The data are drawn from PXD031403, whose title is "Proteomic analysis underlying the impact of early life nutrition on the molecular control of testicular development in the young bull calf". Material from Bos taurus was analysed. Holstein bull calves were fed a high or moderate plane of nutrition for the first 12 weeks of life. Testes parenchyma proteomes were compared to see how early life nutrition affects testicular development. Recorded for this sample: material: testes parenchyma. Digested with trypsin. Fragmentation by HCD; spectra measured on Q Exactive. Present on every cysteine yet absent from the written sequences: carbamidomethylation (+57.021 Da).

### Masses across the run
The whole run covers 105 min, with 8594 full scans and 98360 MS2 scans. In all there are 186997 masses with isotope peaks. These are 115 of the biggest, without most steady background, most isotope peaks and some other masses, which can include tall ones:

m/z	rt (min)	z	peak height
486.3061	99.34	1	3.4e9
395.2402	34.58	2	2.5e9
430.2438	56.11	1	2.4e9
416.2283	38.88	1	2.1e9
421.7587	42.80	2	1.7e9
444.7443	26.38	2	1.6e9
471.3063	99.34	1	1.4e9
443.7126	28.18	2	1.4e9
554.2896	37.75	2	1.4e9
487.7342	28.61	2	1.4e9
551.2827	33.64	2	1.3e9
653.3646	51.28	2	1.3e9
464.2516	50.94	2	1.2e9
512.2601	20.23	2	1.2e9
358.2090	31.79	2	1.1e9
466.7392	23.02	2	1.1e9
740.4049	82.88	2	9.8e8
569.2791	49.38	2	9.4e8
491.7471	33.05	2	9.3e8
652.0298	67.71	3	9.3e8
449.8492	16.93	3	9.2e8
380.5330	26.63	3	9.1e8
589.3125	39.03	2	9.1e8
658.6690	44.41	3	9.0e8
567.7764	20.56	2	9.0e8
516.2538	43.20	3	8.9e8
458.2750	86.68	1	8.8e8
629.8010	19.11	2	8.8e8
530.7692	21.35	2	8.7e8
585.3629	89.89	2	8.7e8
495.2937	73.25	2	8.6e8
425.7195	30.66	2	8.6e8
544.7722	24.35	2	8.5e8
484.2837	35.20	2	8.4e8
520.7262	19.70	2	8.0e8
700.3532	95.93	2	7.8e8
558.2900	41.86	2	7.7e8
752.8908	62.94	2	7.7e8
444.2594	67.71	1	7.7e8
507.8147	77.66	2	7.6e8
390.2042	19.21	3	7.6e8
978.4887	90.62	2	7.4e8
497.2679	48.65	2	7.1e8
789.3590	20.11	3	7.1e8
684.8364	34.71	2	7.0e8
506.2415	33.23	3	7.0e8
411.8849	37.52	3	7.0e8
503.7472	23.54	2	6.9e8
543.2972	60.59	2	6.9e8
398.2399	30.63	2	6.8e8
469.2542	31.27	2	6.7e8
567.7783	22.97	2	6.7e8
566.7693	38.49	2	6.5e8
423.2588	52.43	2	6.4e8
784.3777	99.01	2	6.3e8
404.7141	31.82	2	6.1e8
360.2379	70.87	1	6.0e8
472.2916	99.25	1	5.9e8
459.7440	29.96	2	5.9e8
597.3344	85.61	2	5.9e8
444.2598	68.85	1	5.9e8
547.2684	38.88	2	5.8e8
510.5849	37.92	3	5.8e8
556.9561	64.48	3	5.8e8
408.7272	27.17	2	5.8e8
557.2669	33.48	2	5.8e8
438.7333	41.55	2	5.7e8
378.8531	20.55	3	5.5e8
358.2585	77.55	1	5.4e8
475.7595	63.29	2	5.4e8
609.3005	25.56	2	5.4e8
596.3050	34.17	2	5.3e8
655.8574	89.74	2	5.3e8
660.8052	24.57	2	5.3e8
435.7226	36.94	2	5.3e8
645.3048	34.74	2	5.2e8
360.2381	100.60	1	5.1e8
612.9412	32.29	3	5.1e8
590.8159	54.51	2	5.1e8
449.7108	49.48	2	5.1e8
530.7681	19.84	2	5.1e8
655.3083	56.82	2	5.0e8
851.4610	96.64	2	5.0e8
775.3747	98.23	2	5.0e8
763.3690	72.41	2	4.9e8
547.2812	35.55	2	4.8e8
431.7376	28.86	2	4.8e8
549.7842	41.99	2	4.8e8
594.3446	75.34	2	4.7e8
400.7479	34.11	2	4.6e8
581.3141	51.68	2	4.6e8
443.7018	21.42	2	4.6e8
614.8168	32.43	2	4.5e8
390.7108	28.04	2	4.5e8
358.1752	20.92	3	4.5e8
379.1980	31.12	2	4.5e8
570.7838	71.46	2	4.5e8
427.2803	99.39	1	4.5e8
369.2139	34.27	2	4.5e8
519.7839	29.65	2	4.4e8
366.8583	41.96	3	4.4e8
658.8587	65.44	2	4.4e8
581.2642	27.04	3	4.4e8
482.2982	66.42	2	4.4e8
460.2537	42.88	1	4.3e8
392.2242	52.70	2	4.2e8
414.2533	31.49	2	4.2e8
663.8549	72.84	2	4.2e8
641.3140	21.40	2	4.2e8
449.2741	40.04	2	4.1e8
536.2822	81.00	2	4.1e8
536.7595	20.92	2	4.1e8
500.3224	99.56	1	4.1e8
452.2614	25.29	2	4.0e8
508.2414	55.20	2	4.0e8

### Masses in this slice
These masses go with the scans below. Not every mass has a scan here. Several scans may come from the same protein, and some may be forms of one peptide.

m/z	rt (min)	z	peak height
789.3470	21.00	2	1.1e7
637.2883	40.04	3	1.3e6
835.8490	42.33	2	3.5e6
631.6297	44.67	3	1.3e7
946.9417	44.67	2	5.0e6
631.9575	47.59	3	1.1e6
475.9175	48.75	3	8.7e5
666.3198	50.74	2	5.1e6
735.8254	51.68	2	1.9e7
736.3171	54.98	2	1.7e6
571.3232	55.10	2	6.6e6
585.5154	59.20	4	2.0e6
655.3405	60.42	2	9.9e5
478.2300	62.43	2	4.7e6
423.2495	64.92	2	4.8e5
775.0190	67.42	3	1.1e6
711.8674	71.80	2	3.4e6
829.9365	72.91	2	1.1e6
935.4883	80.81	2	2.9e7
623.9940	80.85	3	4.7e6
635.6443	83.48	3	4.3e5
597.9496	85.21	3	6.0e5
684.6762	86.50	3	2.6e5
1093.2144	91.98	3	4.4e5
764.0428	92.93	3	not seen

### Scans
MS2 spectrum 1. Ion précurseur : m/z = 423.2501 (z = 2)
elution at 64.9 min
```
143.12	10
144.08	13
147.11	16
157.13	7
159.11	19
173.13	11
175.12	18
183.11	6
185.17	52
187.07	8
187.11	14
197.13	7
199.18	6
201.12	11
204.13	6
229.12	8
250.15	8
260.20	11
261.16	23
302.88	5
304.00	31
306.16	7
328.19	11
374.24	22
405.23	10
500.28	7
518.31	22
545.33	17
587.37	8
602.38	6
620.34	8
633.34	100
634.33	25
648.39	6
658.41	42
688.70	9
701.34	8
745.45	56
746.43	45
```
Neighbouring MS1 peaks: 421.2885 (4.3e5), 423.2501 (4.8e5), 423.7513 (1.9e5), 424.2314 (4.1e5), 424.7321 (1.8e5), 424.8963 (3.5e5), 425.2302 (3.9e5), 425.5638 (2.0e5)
Assignment: VLDLVMR, very high
Source protein: Clustered mitochondria protein homolog (CLUH, A0A3Q1LJJ5)
Assignments: y5 = 633.34, a2 = 185.17, y4 = 518.31, y1 = 175.12, b3 = 328.19, y3 = 405.23, y2 = 306.16

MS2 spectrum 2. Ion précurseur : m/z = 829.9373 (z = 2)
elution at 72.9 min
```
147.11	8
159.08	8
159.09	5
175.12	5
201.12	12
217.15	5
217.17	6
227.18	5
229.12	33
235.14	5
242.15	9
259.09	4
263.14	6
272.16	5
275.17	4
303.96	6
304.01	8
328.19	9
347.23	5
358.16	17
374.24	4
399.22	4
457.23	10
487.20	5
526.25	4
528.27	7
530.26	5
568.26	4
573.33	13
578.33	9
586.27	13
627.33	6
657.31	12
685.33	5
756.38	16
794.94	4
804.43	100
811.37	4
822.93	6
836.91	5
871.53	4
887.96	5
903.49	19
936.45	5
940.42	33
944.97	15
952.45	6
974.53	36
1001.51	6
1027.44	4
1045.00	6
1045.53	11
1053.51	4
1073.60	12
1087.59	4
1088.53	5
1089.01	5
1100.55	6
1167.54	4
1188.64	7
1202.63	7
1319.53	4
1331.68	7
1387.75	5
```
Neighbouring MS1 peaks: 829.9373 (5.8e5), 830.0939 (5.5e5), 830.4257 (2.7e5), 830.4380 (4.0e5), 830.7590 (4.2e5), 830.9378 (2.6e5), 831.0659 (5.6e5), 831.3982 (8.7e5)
Assignment: VEVEEVAVPEGFVQK, very high
Source protein: L-fucose kinase (FCSK, A6QP44)
Assignments: y7 = 804.43, y9 = 974.53, b2 = 229.12, y8 = 903.49, internal EVE = 358.16, b7 = 756.38, b5 = 586.27, y10 = 1073.60, a2 = 201.12, b4 = 457.23, b3 = 328.19, y5 = 578.33, y1 = 147.11, y11 = 1202.63, y12 = 1331.68, internal EVEE = 487.20, internal PEGFV = 530.26, b6 = 685.33, internal EE = 259.09, b5-H2O = 568.26, y2 = 275.17, y3 = 374.24, internal EVAV = 399.22

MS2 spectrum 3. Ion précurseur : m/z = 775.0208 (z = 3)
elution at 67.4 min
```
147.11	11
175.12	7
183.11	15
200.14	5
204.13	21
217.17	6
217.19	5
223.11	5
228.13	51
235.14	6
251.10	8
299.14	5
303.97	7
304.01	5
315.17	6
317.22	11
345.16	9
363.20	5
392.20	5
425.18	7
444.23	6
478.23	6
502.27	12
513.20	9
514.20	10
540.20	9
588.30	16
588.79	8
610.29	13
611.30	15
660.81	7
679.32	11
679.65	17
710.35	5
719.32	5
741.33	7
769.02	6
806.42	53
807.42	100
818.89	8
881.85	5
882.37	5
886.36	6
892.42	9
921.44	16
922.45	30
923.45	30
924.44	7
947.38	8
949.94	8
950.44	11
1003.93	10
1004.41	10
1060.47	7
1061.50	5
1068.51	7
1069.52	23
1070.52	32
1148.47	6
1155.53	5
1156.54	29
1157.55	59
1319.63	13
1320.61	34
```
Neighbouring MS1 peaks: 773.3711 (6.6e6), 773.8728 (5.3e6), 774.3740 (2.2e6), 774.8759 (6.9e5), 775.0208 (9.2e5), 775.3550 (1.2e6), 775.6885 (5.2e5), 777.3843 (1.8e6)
Assignment: TGEHDFGAAFDGDGDRNMILGK, very high
Source protein: Phosphoglucomutase-1 (PGM1, Q08DP0)
Assignments: y2 = 204.13, y19+++ M+1 = 679.65, y11++ = 588.30, y9++ = 502.27, y19+++ = 679.32, y18++ M+1 = 950.44, y1 = 147.11, y3 = 317.22, b19++ = 1003.93, y17++ = 892.42, b5 = 540.20, y18++ = 949.94, b18++ = 947.38, y16++ = 818.89, b4 = 425.18, b20++ = 1060.47, y21+++ = 741.33, b9 = 886.36, b11 = 1148.47, precursor-H2O+++ = 769.02, b17++ = 881.85

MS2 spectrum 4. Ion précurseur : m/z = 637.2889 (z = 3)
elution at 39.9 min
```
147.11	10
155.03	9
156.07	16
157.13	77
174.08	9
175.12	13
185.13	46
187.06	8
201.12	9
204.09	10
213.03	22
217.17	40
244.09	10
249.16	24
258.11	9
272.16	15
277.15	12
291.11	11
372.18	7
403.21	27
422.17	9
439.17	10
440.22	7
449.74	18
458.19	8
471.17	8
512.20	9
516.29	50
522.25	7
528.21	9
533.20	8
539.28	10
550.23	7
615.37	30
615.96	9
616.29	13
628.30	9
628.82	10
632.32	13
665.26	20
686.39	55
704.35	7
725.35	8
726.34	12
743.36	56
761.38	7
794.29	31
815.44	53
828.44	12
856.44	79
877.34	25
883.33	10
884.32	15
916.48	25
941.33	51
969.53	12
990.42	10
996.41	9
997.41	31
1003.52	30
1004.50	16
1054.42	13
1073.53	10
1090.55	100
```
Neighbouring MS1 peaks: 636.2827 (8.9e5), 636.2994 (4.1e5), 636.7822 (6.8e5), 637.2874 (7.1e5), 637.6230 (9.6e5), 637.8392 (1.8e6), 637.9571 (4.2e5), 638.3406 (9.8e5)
Assignment: KLEEDQIIM[Oxidation]EDQN[Deamidated]CK, high
Source protein: Myosin-9 (MYH9, F1MQ37)
Assignments: b7 = 856.44, b6 = 743.36, y7 = 941.33, y6 = 794.29, y7-CH4SO = 877.34, y5 = 665.26, y8 = 1054.42, a7 = 828.44, b8 = 969.53, b6-NH3 = 726.34, y8-CH4SO = 990.42, y1 = 147.11, y7-CH4SO++ = 439.17, y3 = 422.17, y7++ = 471.17, b6-H2O = 725.35, y4-NH3 = 533.20, y4 = 550.23, b6++ = 372.18

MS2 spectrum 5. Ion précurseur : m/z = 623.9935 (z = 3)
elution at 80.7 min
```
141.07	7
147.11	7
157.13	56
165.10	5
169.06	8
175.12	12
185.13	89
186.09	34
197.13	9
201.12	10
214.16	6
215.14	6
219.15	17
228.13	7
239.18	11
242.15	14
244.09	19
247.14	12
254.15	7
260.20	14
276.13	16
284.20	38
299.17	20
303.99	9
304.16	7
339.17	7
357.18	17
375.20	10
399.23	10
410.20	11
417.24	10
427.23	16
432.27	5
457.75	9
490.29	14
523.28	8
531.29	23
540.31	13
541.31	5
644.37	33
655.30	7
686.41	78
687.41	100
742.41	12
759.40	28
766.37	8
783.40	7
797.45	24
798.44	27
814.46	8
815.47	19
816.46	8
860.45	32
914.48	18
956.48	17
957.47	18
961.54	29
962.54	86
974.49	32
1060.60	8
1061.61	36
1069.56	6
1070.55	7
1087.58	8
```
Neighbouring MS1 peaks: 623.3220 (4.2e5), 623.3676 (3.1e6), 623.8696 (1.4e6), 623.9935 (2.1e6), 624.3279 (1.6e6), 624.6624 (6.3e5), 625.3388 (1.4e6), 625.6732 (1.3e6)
Assignment: ANLQIDQLNTDLNLER, very high
Source protein: Myosin-9 (MYH9, F1MQ37)
Assignments: b2 = 186.09, y5 = 644.37, y7 = 860.45, y8 = 974.49, y6 = 759.40, y4 = 531.29, b3 = 299.17, y8-NH3 = 957.47, y8-H2O = 956.48, internal QID = 357.18, b4 = 427.23, b5 = 540.31, y1 = 175.12, b4-NH3 = 410.20, y3 = 417.24, y3-H2O = 399.23, b5-NH3 = 523.28, b7-NH3 = 766.37, b2-NH3 = 169.06, y9 = 1087.58, y2 = 304.16, b7 = 783.40, y9-NH3 = 1070.55, y9-H2O = 1069.56
Probably mixed in: ALVFQPVTELK (2+, m/z 622.87): y1 = 147.11, b2 = 185.13, y2 = 260.20, b3 = 284.20, y4 = 490.29, y6 = 686.41, y7 = 814.46, y8 = 961.54, y9 = 1060.60

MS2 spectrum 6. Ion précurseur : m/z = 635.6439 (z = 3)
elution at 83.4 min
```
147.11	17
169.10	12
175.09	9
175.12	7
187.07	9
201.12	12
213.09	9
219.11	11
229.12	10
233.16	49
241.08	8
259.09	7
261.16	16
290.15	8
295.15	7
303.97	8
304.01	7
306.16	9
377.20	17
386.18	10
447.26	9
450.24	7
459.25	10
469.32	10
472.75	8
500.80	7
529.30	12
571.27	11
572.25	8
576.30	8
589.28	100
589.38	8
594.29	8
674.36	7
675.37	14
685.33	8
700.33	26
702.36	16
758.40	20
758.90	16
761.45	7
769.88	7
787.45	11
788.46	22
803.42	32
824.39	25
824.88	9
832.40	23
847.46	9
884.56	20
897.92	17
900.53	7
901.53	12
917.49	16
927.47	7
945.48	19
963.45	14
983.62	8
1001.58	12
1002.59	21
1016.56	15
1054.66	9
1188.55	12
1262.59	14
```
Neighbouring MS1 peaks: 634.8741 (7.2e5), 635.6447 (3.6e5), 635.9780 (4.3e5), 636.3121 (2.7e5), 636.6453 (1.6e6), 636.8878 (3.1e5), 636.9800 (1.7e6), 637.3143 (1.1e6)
Assignment: EEMGEEAIVELVEN[Deamidated]GKK, high
Source protein: Myosin-9 (MYH9, F1MQ37)
Assignments: y7 = 788.46, y14++ = 758.40, y1 = 147.11, y8 = 917.49, y9 = 1016.56, y6 = 675.37, y8++ = 459.25, y4 = 447.26, y5 = 576.30, b2-H2O = 241.08, y8-H2O++ = 450.24, b2 = 259.09

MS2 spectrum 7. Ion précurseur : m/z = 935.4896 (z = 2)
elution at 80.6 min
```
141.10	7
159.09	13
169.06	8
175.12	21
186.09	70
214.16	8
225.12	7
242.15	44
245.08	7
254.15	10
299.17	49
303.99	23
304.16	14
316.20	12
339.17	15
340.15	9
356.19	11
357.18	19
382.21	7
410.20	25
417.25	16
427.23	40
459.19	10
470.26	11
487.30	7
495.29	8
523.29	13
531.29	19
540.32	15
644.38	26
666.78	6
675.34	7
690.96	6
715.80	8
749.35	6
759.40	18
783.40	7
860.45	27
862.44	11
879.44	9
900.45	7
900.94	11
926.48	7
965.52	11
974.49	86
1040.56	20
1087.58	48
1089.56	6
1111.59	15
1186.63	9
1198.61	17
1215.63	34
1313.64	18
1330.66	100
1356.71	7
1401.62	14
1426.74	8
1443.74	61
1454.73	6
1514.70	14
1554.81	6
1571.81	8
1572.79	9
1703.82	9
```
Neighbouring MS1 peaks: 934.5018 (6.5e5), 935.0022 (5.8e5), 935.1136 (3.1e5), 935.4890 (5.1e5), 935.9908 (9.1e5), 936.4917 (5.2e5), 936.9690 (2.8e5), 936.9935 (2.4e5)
The same neutral mass as scan 5, in a different charge state and at about the same time. Shared peaks include scan 5's y2, y3, y4, y5, y6, y7, y8 and y9.
Assignment: ANLQIDQLNTDLNLER, very high
Source protein: Myosin-9 (MYH9, F1MQ37)
Assignments: y11 = 1330.66, y8 = 974.49, b2 = 186.09, y12 = 1443.74, b3 = 299.17, y9 = 1087.58, internal LQ = 242.15, b4 = 427.23, y10 = 1215.63, y7 = 860.45, y5 = 644.38, b4-NH3 = 410.20, y1 = 175.12, internal QID = 357.18, y4 = 531.29, y6 = 759.40, y11-NH3 = 1313.64, y10-NH3 = 1198.61, y3 = 417.25, b5 = 540.32, b10 = 1111.59, y2 = 304.16, b5-NH3 = 523.29, internal NLQ = 356.19, internal LQID = 470.26, internal LQ-CO = 214.16, y13 = 1571.81, b2-NH3 = 169.06, y12-NH3 = 1426.74, precursor-H2O++ = 926.48, b7 = 783.40

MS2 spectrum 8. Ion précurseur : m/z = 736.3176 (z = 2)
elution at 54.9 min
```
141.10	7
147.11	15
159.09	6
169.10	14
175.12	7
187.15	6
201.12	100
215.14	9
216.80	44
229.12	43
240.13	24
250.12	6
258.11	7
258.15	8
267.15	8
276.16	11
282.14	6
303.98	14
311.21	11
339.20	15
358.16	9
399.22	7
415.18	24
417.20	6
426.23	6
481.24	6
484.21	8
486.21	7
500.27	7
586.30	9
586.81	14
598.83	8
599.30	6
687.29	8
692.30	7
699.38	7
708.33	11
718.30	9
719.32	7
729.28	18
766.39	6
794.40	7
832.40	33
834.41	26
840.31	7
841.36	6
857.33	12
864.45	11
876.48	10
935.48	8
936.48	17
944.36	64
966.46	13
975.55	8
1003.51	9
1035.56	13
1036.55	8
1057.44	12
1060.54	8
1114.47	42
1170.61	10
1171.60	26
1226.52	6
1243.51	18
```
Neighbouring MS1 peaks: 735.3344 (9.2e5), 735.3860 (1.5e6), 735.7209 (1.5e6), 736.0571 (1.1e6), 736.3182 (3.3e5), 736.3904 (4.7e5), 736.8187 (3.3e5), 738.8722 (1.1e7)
Assignment: no confident match

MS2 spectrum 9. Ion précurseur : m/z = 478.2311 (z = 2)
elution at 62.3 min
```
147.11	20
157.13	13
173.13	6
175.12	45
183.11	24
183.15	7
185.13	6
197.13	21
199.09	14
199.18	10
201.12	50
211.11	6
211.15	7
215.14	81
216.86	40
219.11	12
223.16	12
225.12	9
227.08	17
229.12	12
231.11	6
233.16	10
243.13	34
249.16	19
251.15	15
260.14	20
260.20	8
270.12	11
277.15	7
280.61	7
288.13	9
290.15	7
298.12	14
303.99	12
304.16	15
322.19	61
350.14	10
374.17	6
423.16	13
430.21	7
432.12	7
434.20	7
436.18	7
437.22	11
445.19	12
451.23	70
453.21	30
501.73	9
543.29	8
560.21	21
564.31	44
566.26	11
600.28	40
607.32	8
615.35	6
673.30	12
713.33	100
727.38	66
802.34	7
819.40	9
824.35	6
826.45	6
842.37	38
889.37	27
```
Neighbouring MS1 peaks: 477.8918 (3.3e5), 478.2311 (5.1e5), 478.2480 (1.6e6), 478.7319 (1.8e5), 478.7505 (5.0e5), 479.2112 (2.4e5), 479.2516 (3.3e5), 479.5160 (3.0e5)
Assignment: IEFEDFR, very high
Source protein: NADH dehydrogenase [ubiquinone] iron-sulfur protein 5 (NDUFS5, Q02379)
Assignments: y5 = 713.33, a2 = 215.14, y2 = 322.19, y1 = 175.12, y6 = 842.37, b2 = 243.13, y4 = 566.26, y3 = 437.22, b2-H2O = 225.12, y6-H2O = 824.35

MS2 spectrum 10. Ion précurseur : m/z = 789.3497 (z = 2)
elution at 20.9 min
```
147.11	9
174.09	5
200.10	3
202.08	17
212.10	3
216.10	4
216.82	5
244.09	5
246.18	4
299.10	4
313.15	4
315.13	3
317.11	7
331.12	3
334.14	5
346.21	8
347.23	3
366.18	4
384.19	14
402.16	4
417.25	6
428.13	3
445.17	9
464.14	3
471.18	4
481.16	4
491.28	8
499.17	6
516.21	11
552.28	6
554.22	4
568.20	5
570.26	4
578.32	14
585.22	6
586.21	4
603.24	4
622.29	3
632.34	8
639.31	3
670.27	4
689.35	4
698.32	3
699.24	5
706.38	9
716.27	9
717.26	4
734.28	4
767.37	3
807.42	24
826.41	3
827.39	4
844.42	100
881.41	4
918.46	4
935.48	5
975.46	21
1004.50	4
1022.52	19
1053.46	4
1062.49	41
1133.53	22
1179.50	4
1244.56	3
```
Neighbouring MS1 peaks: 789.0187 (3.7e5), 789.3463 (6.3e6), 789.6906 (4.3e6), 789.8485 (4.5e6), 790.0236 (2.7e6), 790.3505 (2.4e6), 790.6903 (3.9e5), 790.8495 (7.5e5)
Assignment: NSDQASMPDNTAAQK, very high
Source protein: Myosin-9 (MYH9, F1MQ37)
Assignments: y8 = 844.42, y10 = 1062.49, y11 = 1133.53, y9 = 975.46, b2 = 202.08, b5 = 516.21, b4 = 445.17, b7-H2O = 716.27, y1 = 147.11, y3 = 346.21, y6 = 632.34, b3 = 317.11, y4 = 417.25, internal DQ = 244.09, a2 = 174.09, b6 = 603.24, y8-NH3 = 827.39, internal NT = 216.10, b6-NH3 = 586.21, b3-H2O = 299.10, internal SDQA = 402.16, b7 = 734.28, internal PDNTAA = 570.26, y8-H2O = 826.41, y12-NH3 = 1244.56, internal DQA = 315.13, internal SDQ = 331.12, y12-H2O++ = 622.29, internal QA = 200.10
Probably mixed in: APNTPASGANGDGSM[Oxidation]SQTQSGSTVK (3+, m/z 789.35): y2 = 246.18, y3 = 347.23, b4 = 384.19, y5 = 491.28, b6 = 552.28, y6 = 578.32, b7 = 639.31, y7 = 706.38, b9 = 767.37, y8 = 807.42, b10 = 881.41, y9 = 935.48, y10 = 1022.52, b12 = 1053.46

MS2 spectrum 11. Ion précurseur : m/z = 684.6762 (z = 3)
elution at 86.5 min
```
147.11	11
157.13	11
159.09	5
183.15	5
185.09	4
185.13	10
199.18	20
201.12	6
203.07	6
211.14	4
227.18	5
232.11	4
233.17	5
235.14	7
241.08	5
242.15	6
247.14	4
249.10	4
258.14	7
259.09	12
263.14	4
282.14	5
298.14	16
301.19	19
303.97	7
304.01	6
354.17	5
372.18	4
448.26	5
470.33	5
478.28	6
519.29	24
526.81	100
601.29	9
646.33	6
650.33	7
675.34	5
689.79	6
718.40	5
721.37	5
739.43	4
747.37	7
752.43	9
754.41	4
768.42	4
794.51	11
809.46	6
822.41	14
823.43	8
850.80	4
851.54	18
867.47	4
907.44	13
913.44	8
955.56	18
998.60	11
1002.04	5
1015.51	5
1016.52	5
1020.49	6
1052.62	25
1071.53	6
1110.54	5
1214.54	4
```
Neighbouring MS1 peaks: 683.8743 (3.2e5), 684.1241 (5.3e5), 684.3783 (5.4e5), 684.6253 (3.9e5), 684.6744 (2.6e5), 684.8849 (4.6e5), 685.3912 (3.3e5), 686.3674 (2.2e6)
Assignment: IIGLDQVAGM[Oxidation]SETAMPGAFK, high
Source protein: Myosin-9 (MYH9, F1MQ37)
Assignments: y5 = 519.29, a2 = 199.18, y8 = 822.41, y1 = 147.11, y6 = 650.33, y10-H2O = 1020.49, b2 = 227.18, y7 = 721.37, b7 = 739.43
Probably mixed in: EEIFGPVQPILK (2+, m/z 685.39): b2 = 259.09, b3 = 372.18, y4 = 470.33, y7 = 794.51, y8 = 851.54, y9 = 998.60

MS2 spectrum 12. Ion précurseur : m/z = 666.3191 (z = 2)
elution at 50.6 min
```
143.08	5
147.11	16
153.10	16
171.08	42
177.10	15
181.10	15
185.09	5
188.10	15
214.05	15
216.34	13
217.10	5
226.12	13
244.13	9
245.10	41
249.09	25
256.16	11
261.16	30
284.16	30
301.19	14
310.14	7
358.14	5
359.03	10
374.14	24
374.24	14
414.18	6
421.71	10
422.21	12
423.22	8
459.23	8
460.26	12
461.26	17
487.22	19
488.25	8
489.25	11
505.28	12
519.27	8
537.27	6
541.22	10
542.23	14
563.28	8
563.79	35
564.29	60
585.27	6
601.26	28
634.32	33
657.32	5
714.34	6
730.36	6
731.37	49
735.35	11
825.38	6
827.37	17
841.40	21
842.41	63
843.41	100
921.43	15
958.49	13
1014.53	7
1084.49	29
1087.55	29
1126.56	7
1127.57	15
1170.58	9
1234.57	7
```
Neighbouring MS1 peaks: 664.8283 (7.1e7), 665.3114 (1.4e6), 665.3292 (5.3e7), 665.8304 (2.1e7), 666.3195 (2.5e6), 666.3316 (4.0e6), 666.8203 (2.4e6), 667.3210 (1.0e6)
Assignment: unassigned

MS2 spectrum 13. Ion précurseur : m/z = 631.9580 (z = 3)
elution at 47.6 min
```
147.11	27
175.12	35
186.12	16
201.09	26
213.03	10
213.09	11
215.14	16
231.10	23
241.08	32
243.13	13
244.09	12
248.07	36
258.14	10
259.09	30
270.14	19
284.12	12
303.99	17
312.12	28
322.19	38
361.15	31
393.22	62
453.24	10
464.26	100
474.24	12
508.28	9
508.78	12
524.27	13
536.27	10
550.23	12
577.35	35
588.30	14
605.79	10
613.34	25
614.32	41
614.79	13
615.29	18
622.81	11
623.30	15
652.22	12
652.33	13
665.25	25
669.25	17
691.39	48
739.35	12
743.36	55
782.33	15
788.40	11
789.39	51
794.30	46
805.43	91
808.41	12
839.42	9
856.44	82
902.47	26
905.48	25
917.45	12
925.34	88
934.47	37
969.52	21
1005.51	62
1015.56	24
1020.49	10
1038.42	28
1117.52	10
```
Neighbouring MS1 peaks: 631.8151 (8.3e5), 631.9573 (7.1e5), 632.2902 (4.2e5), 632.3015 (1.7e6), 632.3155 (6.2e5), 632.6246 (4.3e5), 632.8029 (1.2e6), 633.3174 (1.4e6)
Against scan 4, the neutral mass is about 15.99 Da lighter. The peaks in common include scan 4's b6, b7, b8, y1, y4, y5 and y6. Moved by the same mass: that scan's y7 to 925.34, y8 to 1038.42.
Assignment: KLEEDQIIMEDQN[Deamidated]CK, low / KLEEDQIIMEDQ[Deamidated]NCK, low
The peaks do not settle the modification site.
Source protein: Myosin-9 (MYH9, F1MQ37)
Assignments, taking the likeliest candidate: y7 = 925.34, b7 = 856.44, b6 = 743.36, y6 = 794.30, y8 = 1038.42, y1 = 147.11, y5 = 665.25, b8 = 969.52, b5 = 615.29, y4 = 550.23, b7-NH3 = 839.42

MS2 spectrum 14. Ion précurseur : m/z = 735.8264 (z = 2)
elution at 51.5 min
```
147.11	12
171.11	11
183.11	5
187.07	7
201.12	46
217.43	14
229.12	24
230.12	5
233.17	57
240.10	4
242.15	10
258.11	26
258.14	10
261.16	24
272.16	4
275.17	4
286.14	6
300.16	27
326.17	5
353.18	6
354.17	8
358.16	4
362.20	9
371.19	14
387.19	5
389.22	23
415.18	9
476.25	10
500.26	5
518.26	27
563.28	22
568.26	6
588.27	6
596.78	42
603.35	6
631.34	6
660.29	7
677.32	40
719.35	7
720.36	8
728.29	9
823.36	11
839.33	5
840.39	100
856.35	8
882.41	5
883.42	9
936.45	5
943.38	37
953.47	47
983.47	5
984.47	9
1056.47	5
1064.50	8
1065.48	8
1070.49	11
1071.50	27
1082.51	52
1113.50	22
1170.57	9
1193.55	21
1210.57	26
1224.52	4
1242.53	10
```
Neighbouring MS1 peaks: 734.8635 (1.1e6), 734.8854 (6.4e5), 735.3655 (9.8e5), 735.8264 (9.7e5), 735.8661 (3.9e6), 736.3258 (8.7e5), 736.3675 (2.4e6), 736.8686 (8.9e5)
Assignment: DLEGLSQCYEEK, very high
Source protein: Myosin-9 (MYH9, F1MQ37)
Assignments: a2 = 201.12, y7 = 943.38, internal LEG = 300.16, b2 = 229.12, y9 = 1113.50, y1 = 147.11, y10 = 1242.53, y2-H2O = 258.14, b4 = 415.18, y5 = 728.29, y6 = 856.35, y4 = 568.26, y3-H2O = 387.19, y6-NH3 = 839.33, y8 = 1056.47, y10-H2O = 1224.52, b3 = 358.16
Probably mixed in: FLQEIYNSNSQK (2+, m/z 735.86): b2 = 261.16, y2 = 275.17, y3 = 362.20, b3 = 389.22, y4 = 476.25, b4 = 518.26, y5 = 563.28, b5 = 631.34, y6 = 677.32, y7 = 840.39, y8 = 953.47, y9 = 1082.51, y10 = 1210.57

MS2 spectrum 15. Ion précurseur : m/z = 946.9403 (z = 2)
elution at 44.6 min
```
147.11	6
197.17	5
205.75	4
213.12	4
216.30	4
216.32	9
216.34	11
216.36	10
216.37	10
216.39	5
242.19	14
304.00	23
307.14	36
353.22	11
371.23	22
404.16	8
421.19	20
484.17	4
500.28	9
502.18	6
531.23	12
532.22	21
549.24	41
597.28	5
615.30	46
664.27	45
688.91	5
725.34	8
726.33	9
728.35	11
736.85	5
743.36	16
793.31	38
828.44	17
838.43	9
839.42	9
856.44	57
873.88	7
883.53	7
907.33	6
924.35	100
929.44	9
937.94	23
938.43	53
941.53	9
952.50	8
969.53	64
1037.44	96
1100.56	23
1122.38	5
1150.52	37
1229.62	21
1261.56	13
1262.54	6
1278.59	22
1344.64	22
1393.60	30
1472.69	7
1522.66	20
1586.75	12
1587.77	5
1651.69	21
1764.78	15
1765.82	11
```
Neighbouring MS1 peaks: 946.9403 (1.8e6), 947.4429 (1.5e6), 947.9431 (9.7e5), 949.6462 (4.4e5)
Relative to scan 4, the neutral mass is about 16.98 Da lighter. The peaks in common include that scan's b6, b7, b8 and y1. Shifted by that mass: scan 4's y7 to 924.35, y8 to 1037.44.
Assignment: KLEEDQIIMEDQNCK, very high
Source protein: Myosin-9 (MYH9, F1MQ37)
Assignments: y7 = 924.35, y8 = 1037.44, b8 = 969.53, b7 = 856.44, precursor-NH3++ = 938.43, b5 = 615.30, y5 = 664.27, y4 = 549.24, y6 = 793.31, y9 = 1150.52, y2 = 307.14, y11 = 1393.60, precursor-H2O++ = 937.94, b9 = 1100.56, b11 = 1344.64, b3 = 371.23, y10 = 1278.59, b10 = 1229.62, y4-NH3 = 532.22, y13 = 1651.69, y3 = 421.19, y12 = 1522.66, a7 = 828.44, b6 = 743.36, y14 = 1764.78, b2 = 242.19, y10-NH3 = 1261.56, y4-H2O = 531.23, b13 = 1586.75, b3-H2O = 353.22, b4 = 500.28, b7-NH3 = 839.42, b7-H2O = 838.43, b6-NH3 = 726.33, a8 = 941.53, y3-NH3 = 404.16, b6-H2O = 725.34, b8-NH3 = 952.50, b12 = 1472.69, b14++ = 873.88, y7-NH3 = 907.33, y1 = 147.11, internal EEDQ = 502.18, b5-H2O = 597.28, b12++ = 736.85

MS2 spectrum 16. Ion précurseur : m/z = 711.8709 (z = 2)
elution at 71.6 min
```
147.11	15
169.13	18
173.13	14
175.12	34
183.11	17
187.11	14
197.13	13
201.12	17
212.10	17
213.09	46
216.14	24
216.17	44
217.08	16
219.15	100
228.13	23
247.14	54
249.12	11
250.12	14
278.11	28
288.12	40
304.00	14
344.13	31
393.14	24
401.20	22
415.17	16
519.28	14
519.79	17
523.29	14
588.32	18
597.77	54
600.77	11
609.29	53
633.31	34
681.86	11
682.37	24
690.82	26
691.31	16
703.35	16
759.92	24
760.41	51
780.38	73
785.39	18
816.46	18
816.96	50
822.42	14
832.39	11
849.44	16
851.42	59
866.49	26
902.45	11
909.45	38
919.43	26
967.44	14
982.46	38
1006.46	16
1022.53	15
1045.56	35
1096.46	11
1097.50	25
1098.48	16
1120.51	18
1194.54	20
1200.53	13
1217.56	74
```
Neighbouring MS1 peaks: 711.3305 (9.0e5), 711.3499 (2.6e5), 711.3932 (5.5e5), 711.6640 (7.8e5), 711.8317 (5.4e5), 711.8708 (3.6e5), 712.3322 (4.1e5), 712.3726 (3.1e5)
Assignment: SEALLSTLTSDASK, high
Source protein: Inhibitor of growth protein (ING3, E1BQ25)
Assignments: b3 = 288.12, y9 = 909.45, b4 = 401.20, precursor-NH3++ = 703.35, b2 = 217.08, y1 = 147.11, y10 = 1022.53, y8 = 822.42
Probably mixed in: LDPDMAFCANIR (2+, m/z 711.83): y1 = 175.12, y5 = 633.31, y6 = 780.38, y7 = 851.42, y8 = 982.46, y10 = 1194.54

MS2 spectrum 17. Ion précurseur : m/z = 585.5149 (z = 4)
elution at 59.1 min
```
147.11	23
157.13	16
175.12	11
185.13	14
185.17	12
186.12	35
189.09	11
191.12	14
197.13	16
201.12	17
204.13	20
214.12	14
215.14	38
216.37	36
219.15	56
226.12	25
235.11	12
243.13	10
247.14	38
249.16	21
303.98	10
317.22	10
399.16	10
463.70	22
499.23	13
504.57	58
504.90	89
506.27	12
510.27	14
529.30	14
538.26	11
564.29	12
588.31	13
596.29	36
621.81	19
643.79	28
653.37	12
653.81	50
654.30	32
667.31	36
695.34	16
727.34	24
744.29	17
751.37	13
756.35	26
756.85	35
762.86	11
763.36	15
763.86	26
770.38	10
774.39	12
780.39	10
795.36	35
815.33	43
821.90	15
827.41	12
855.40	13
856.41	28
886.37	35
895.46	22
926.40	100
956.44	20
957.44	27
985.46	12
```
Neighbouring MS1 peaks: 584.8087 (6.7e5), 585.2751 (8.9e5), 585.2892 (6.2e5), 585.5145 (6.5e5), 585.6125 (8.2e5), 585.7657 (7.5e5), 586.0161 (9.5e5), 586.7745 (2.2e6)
Against scan 3, the neutral mass is about 15.99 Da heavier. The peaks in common include that scan's b9, y1, y2 and y3. Shifted by that mass, divided by the ion's charge: scan 3's y9++ to 510.27, y11++ to 596.29.
Assignment: TGEHDFGAAFDGDGDRNM[Oxidation]ILGK, high
Source protein: Phosphoglucomutase-1 (PGM1, Q08DP0)
Assignments: y12++ = 653.81, b8 = 815.33, y11++ = 596.29, b9 = 886.37, y2-H2O = 186.12, y14++ M+2 = 763.86, y13++ = 727.34, y1 = 147.11, y2 = 204.13, y12-CH4SO++ = 621.81, b7 = 744.29, y13-CH4SO++ = 695.34, y14++ M+1 = 763.36, y9++ = 510.27, y11-CH4SO++ = 564.29, y14++ = 762.86, y3 = 317.22, b8-H2O++ = 399.16

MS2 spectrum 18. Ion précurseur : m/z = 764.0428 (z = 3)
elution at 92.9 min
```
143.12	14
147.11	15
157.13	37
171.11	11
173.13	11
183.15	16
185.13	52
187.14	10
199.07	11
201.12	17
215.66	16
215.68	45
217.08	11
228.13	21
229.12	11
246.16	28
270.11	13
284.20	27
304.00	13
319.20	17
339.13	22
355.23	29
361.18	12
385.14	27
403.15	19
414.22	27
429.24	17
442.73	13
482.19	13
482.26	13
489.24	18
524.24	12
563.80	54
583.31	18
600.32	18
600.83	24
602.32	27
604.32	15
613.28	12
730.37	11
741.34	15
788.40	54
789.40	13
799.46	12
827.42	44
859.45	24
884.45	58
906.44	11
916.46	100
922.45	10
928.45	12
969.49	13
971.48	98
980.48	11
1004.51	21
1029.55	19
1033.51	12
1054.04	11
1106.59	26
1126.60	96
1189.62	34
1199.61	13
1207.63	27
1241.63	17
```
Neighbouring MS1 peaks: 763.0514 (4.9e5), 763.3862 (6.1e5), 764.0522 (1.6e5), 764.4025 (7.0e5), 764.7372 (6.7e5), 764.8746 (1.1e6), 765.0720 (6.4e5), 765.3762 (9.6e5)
Assignment: no peptide assigned

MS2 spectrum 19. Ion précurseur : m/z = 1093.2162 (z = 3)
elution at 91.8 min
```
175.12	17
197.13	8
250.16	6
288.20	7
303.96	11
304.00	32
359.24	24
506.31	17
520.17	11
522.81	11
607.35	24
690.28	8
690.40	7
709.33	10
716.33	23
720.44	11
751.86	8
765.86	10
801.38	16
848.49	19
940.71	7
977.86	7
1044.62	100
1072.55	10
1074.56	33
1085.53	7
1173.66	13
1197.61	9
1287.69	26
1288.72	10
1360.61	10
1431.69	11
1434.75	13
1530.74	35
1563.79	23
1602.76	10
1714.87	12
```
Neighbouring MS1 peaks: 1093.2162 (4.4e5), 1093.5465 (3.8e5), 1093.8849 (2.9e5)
Assignment: LSQTSNVDKEEEAVAIEM[Oxidation]NEPVQLTFALR, very high
Source protein: Proliferating cell nuclear antigen (PCNA, Q3ZBW4)
Assignments: y9 = 1044.62, b14 = 1530.74, y11 = 1287.69, y3 = 359.24, y5 = 607.35, b13++ = 716.33, y13 = 1563.79, y7 = 848.49, y4 = 506.31, y1 = 175.12, b15++ = 801.38, y12 = 1434.75, y10 = 1173.66, b16 = 1714.87, internal EM[Oxidation]NE = 520.17, y6 = 720.44, y9++ = 522.81, b12 = 1360.61, b14++ = 765.86, internal PV = 197.13, y2 = 288.20

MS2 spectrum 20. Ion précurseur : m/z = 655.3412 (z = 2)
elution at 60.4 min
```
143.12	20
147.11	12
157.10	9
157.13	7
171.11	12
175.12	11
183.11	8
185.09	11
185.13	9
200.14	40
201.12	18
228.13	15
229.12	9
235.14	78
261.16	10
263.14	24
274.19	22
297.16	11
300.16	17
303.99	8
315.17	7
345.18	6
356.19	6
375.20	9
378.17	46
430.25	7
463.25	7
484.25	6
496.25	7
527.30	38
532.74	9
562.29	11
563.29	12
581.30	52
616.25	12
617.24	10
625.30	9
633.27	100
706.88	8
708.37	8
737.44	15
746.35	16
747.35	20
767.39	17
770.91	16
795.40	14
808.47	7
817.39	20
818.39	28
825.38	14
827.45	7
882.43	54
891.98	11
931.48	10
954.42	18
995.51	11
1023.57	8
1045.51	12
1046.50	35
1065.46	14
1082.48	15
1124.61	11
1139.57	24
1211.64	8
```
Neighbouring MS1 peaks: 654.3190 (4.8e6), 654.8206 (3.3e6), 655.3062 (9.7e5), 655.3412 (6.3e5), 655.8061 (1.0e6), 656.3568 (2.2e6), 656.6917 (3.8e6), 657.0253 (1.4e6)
Assignment: AVGSISSTAFDVR, very high
Source protein: Clustered mitochondria protein homolog (CLUH, A0A3Q1LJJ5)
Assignments: y8 = 882.43, a3 = 200.14, y11 = 1139.57, y2 = 274.19, a2 = 143.12, b3 = 228.13, y7 = 795.40, b2 = 171.11, y9 = 995.51, y1 = 175.12, b4-H2O = 297.16, y6 = 708.37, b4 = 315.17, internal GSIS = 345.18
Probably mixed in: NLQEAEEWYK (2+, m/z 655.31): y1 = 147.11, b3 = 356.19, y3 = 496.25, y6 = 825.38, y7 = 954.42, y8 = 1082.48

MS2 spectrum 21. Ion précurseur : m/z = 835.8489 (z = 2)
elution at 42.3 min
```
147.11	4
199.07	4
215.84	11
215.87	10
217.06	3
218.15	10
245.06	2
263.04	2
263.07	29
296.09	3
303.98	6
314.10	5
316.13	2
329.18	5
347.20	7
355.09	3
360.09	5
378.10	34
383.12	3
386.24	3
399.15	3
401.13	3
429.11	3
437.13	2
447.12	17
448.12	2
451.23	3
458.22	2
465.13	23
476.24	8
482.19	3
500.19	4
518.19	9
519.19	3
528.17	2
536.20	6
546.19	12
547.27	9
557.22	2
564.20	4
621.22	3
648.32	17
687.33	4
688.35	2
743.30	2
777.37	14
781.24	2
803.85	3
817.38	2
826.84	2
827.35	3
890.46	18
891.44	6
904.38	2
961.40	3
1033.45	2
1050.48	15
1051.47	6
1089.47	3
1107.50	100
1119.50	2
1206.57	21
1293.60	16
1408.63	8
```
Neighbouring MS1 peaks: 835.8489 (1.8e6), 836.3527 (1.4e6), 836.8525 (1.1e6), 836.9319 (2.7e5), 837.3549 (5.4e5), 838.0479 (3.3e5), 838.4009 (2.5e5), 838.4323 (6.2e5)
Assignment: M[Oxidation]DDSVGCLETAEEAK, very high
Source protein: Myosin-9 (MYH9, F1MQ37)
Assignments: y10 = 1107.50, b3 = 378.10, b2 = 263.07, b4 = 465.13, y11 = 1206.57, y8 = 890.46, b4-H2O = 447.12, y6 = 648.32, y12 = 1293.60, y9 = 1050.48, y7 = 777.37, b5-H2O = 546.19, y2 = 218.15, y5 = 547.27, y13 = 1408.63, y4 = 476.24, y3 = 347.20, a5 = 536.20, y3-H2O = 329.18, b3-H2O = 360.09, b3-CH4SO = 314.10, b5 = 564.20, y1 = 147.11, b2-CH4SO = 199.07, precursor-H2O++ M+1 = 827.35, b4-CH4SO = 401.13, precursor-CH4SO++ = 803.85, b6 = 621.22, b2-H2O = 245.06, y4-H2O = 458.22, b7 = 781.24, precursor-H2O++ = 826.84, y9-NH3 = 1033.45, b6-CH4SO = 557.22

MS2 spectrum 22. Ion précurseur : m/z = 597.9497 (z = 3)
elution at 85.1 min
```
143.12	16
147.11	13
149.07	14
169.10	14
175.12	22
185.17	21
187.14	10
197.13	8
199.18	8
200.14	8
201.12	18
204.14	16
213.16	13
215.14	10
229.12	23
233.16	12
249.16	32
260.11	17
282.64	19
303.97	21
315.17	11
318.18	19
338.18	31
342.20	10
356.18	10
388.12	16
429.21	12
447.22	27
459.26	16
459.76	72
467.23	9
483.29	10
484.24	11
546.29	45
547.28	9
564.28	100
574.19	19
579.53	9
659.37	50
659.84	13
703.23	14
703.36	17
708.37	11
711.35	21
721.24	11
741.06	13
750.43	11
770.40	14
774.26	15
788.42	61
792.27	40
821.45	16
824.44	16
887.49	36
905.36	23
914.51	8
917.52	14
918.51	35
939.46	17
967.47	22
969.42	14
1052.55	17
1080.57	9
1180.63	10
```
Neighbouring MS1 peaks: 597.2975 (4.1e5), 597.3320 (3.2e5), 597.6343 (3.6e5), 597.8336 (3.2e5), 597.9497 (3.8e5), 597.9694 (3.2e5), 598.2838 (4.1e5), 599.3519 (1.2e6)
Assignment: EEM[Oxidation]GEEAIVELVENGK, very high
Source protein: Myosin-9 (MYH9, F1MQ37)
Assignments: y7 = 788.42, y6 = 659.37, y5 = 546.29, b7 = 792.27, y8 = 887.49, y4 = 447.22, b8 = 905.36, y3 = 318.18, b5-H2O = 574.19, b3-H2O = 388.12, y2 = 204.14, b7-H2O = 774.26, y7-H2O = 770.40, b6-H2O = 703.23, y1 = 147.11, y4-H2O = 429.21, b6 = 721.24, internal IVE = 342.20
Probably mixed in: MQLTHQLDLFPEYR (3+, m/z 597.64): y1 = 175.12, b2 = 260.11, y2 = 338.18, y3 = 467.23, y4 = 564.28, y5 = 711.35, y6 = 824.44, y7 = 939.46, b8 = 967.47

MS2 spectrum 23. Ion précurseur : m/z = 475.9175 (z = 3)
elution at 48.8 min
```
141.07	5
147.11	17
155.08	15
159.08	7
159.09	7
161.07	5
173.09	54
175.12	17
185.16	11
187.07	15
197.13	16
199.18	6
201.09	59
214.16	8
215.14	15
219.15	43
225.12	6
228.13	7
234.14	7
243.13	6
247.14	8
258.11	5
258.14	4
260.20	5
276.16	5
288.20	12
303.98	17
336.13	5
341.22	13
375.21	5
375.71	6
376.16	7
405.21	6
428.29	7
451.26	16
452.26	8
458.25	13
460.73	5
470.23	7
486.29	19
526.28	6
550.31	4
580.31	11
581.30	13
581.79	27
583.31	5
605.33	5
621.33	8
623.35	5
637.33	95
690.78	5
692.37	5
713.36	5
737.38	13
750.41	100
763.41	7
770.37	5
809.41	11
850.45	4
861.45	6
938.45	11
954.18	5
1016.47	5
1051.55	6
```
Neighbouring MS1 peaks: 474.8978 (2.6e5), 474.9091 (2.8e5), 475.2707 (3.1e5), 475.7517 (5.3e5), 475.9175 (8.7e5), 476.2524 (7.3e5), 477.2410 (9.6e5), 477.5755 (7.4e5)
Assignment: FVQLEGEHPLEK, very high
Source protein: Nucleolar complex associated 4 homolog (NOC4L, F1MFW8)
Assignments: a2 = 219.15, y10-NH3++ = 581.79, y4 = 486.29, y1 = 147.11, y10-H2O++ = 581.30, internal VQL = 341.22, y8 = 938.45, y7 = 809.41, b2 = 247.14, y9++ = 526.28, y7++ = 405.21, y9 = 1051.55, b3 = 375.21, y5-H2O = 605.33, y2 = 276.16, y5 = 623.35, y8-H2O++ = 460.73, y2-H2O = 258.14

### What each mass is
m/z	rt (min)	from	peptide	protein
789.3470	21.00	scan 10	NSDQASMPDNTAAQK	MYH9
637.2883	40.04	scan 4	KLEEDQIIM[Oxidation]EDQN[Deamidated]CK	MYH9
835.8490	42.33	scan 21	M[Oxidation]DDSVGCLETAEEAK	MYH9
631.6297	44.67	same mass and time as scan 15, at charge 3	KLEEDQIIMEDQNCK	MYH9
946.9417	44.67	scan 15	KLEEDQIIMEDQNCK	MYH9
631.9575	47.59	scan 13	KLEEDQIIMEDQN[Deamidated]CK (site uncertain)	MYH9
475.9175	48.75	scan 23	FVQLEGEHPLEK	NOC4L
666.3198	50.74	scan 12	unassigned	-
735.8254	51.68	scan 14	DLEGLSQCYEEK	MYH9
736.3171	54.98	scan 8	unassigned	-
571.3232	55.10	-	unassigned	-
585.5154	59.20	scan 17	TGEHDFGAAFDGDGDRNM[Oxidation]ILGK	PGM1
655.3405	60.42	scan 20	AVGSISSTAFDVR	CLUH
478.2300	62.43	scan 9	IEFEDFR	NDUFS5
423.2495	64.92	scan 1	VLDLVMR	CLUH
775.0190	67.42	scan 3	TGEHDFGAAFDGDGDRNMILGK	PGM1
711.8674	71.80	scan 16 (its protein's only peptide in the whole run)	SEALLSTLTSDASK	ING3 (rests on one peptide)
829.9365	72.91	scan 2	VEVEEVAVPEGFVQK	FCSK
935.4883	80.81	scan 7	ANLQIDQLNTDLNLER	MYH9
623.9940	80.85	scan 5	ANLQIDQLNTDLNLER	MYH9
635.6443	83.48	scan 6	EEMGEEAIVELVEN[Deamidated]GKK	MYH9
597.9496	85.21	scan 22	EEM[Oxidation]GEEAIVELVENGK	MYH9
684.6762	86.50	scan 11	IIGLDQVAGM[Oxidation]SETAMPGAFK	MYH9
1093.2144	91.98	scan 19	LSQTSNVDKEEEAVAIEM[Oxidation]NEPVQLTFALR	PCNA
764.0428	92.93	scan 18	unassigned	-

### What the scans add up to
- Scans 1 and 20: 2 peptides of Clustered mitochondria protein homolog (CLUH, A0A3Q1LJJ5). These scans cover residues 898-910 and 986-992 of its 1504 residues.
- Scans 4, 5, 6, 7, 10, 11, 13, 14, 15, 21 and 22: 8 peptides of Myosin-9 (MYH9, F1MQ37). These scans cover residues 48-64, 359-373, 618-637, 975-989, 1373-1387, 1393-1404 and 1755-1770 of its 1965 residues.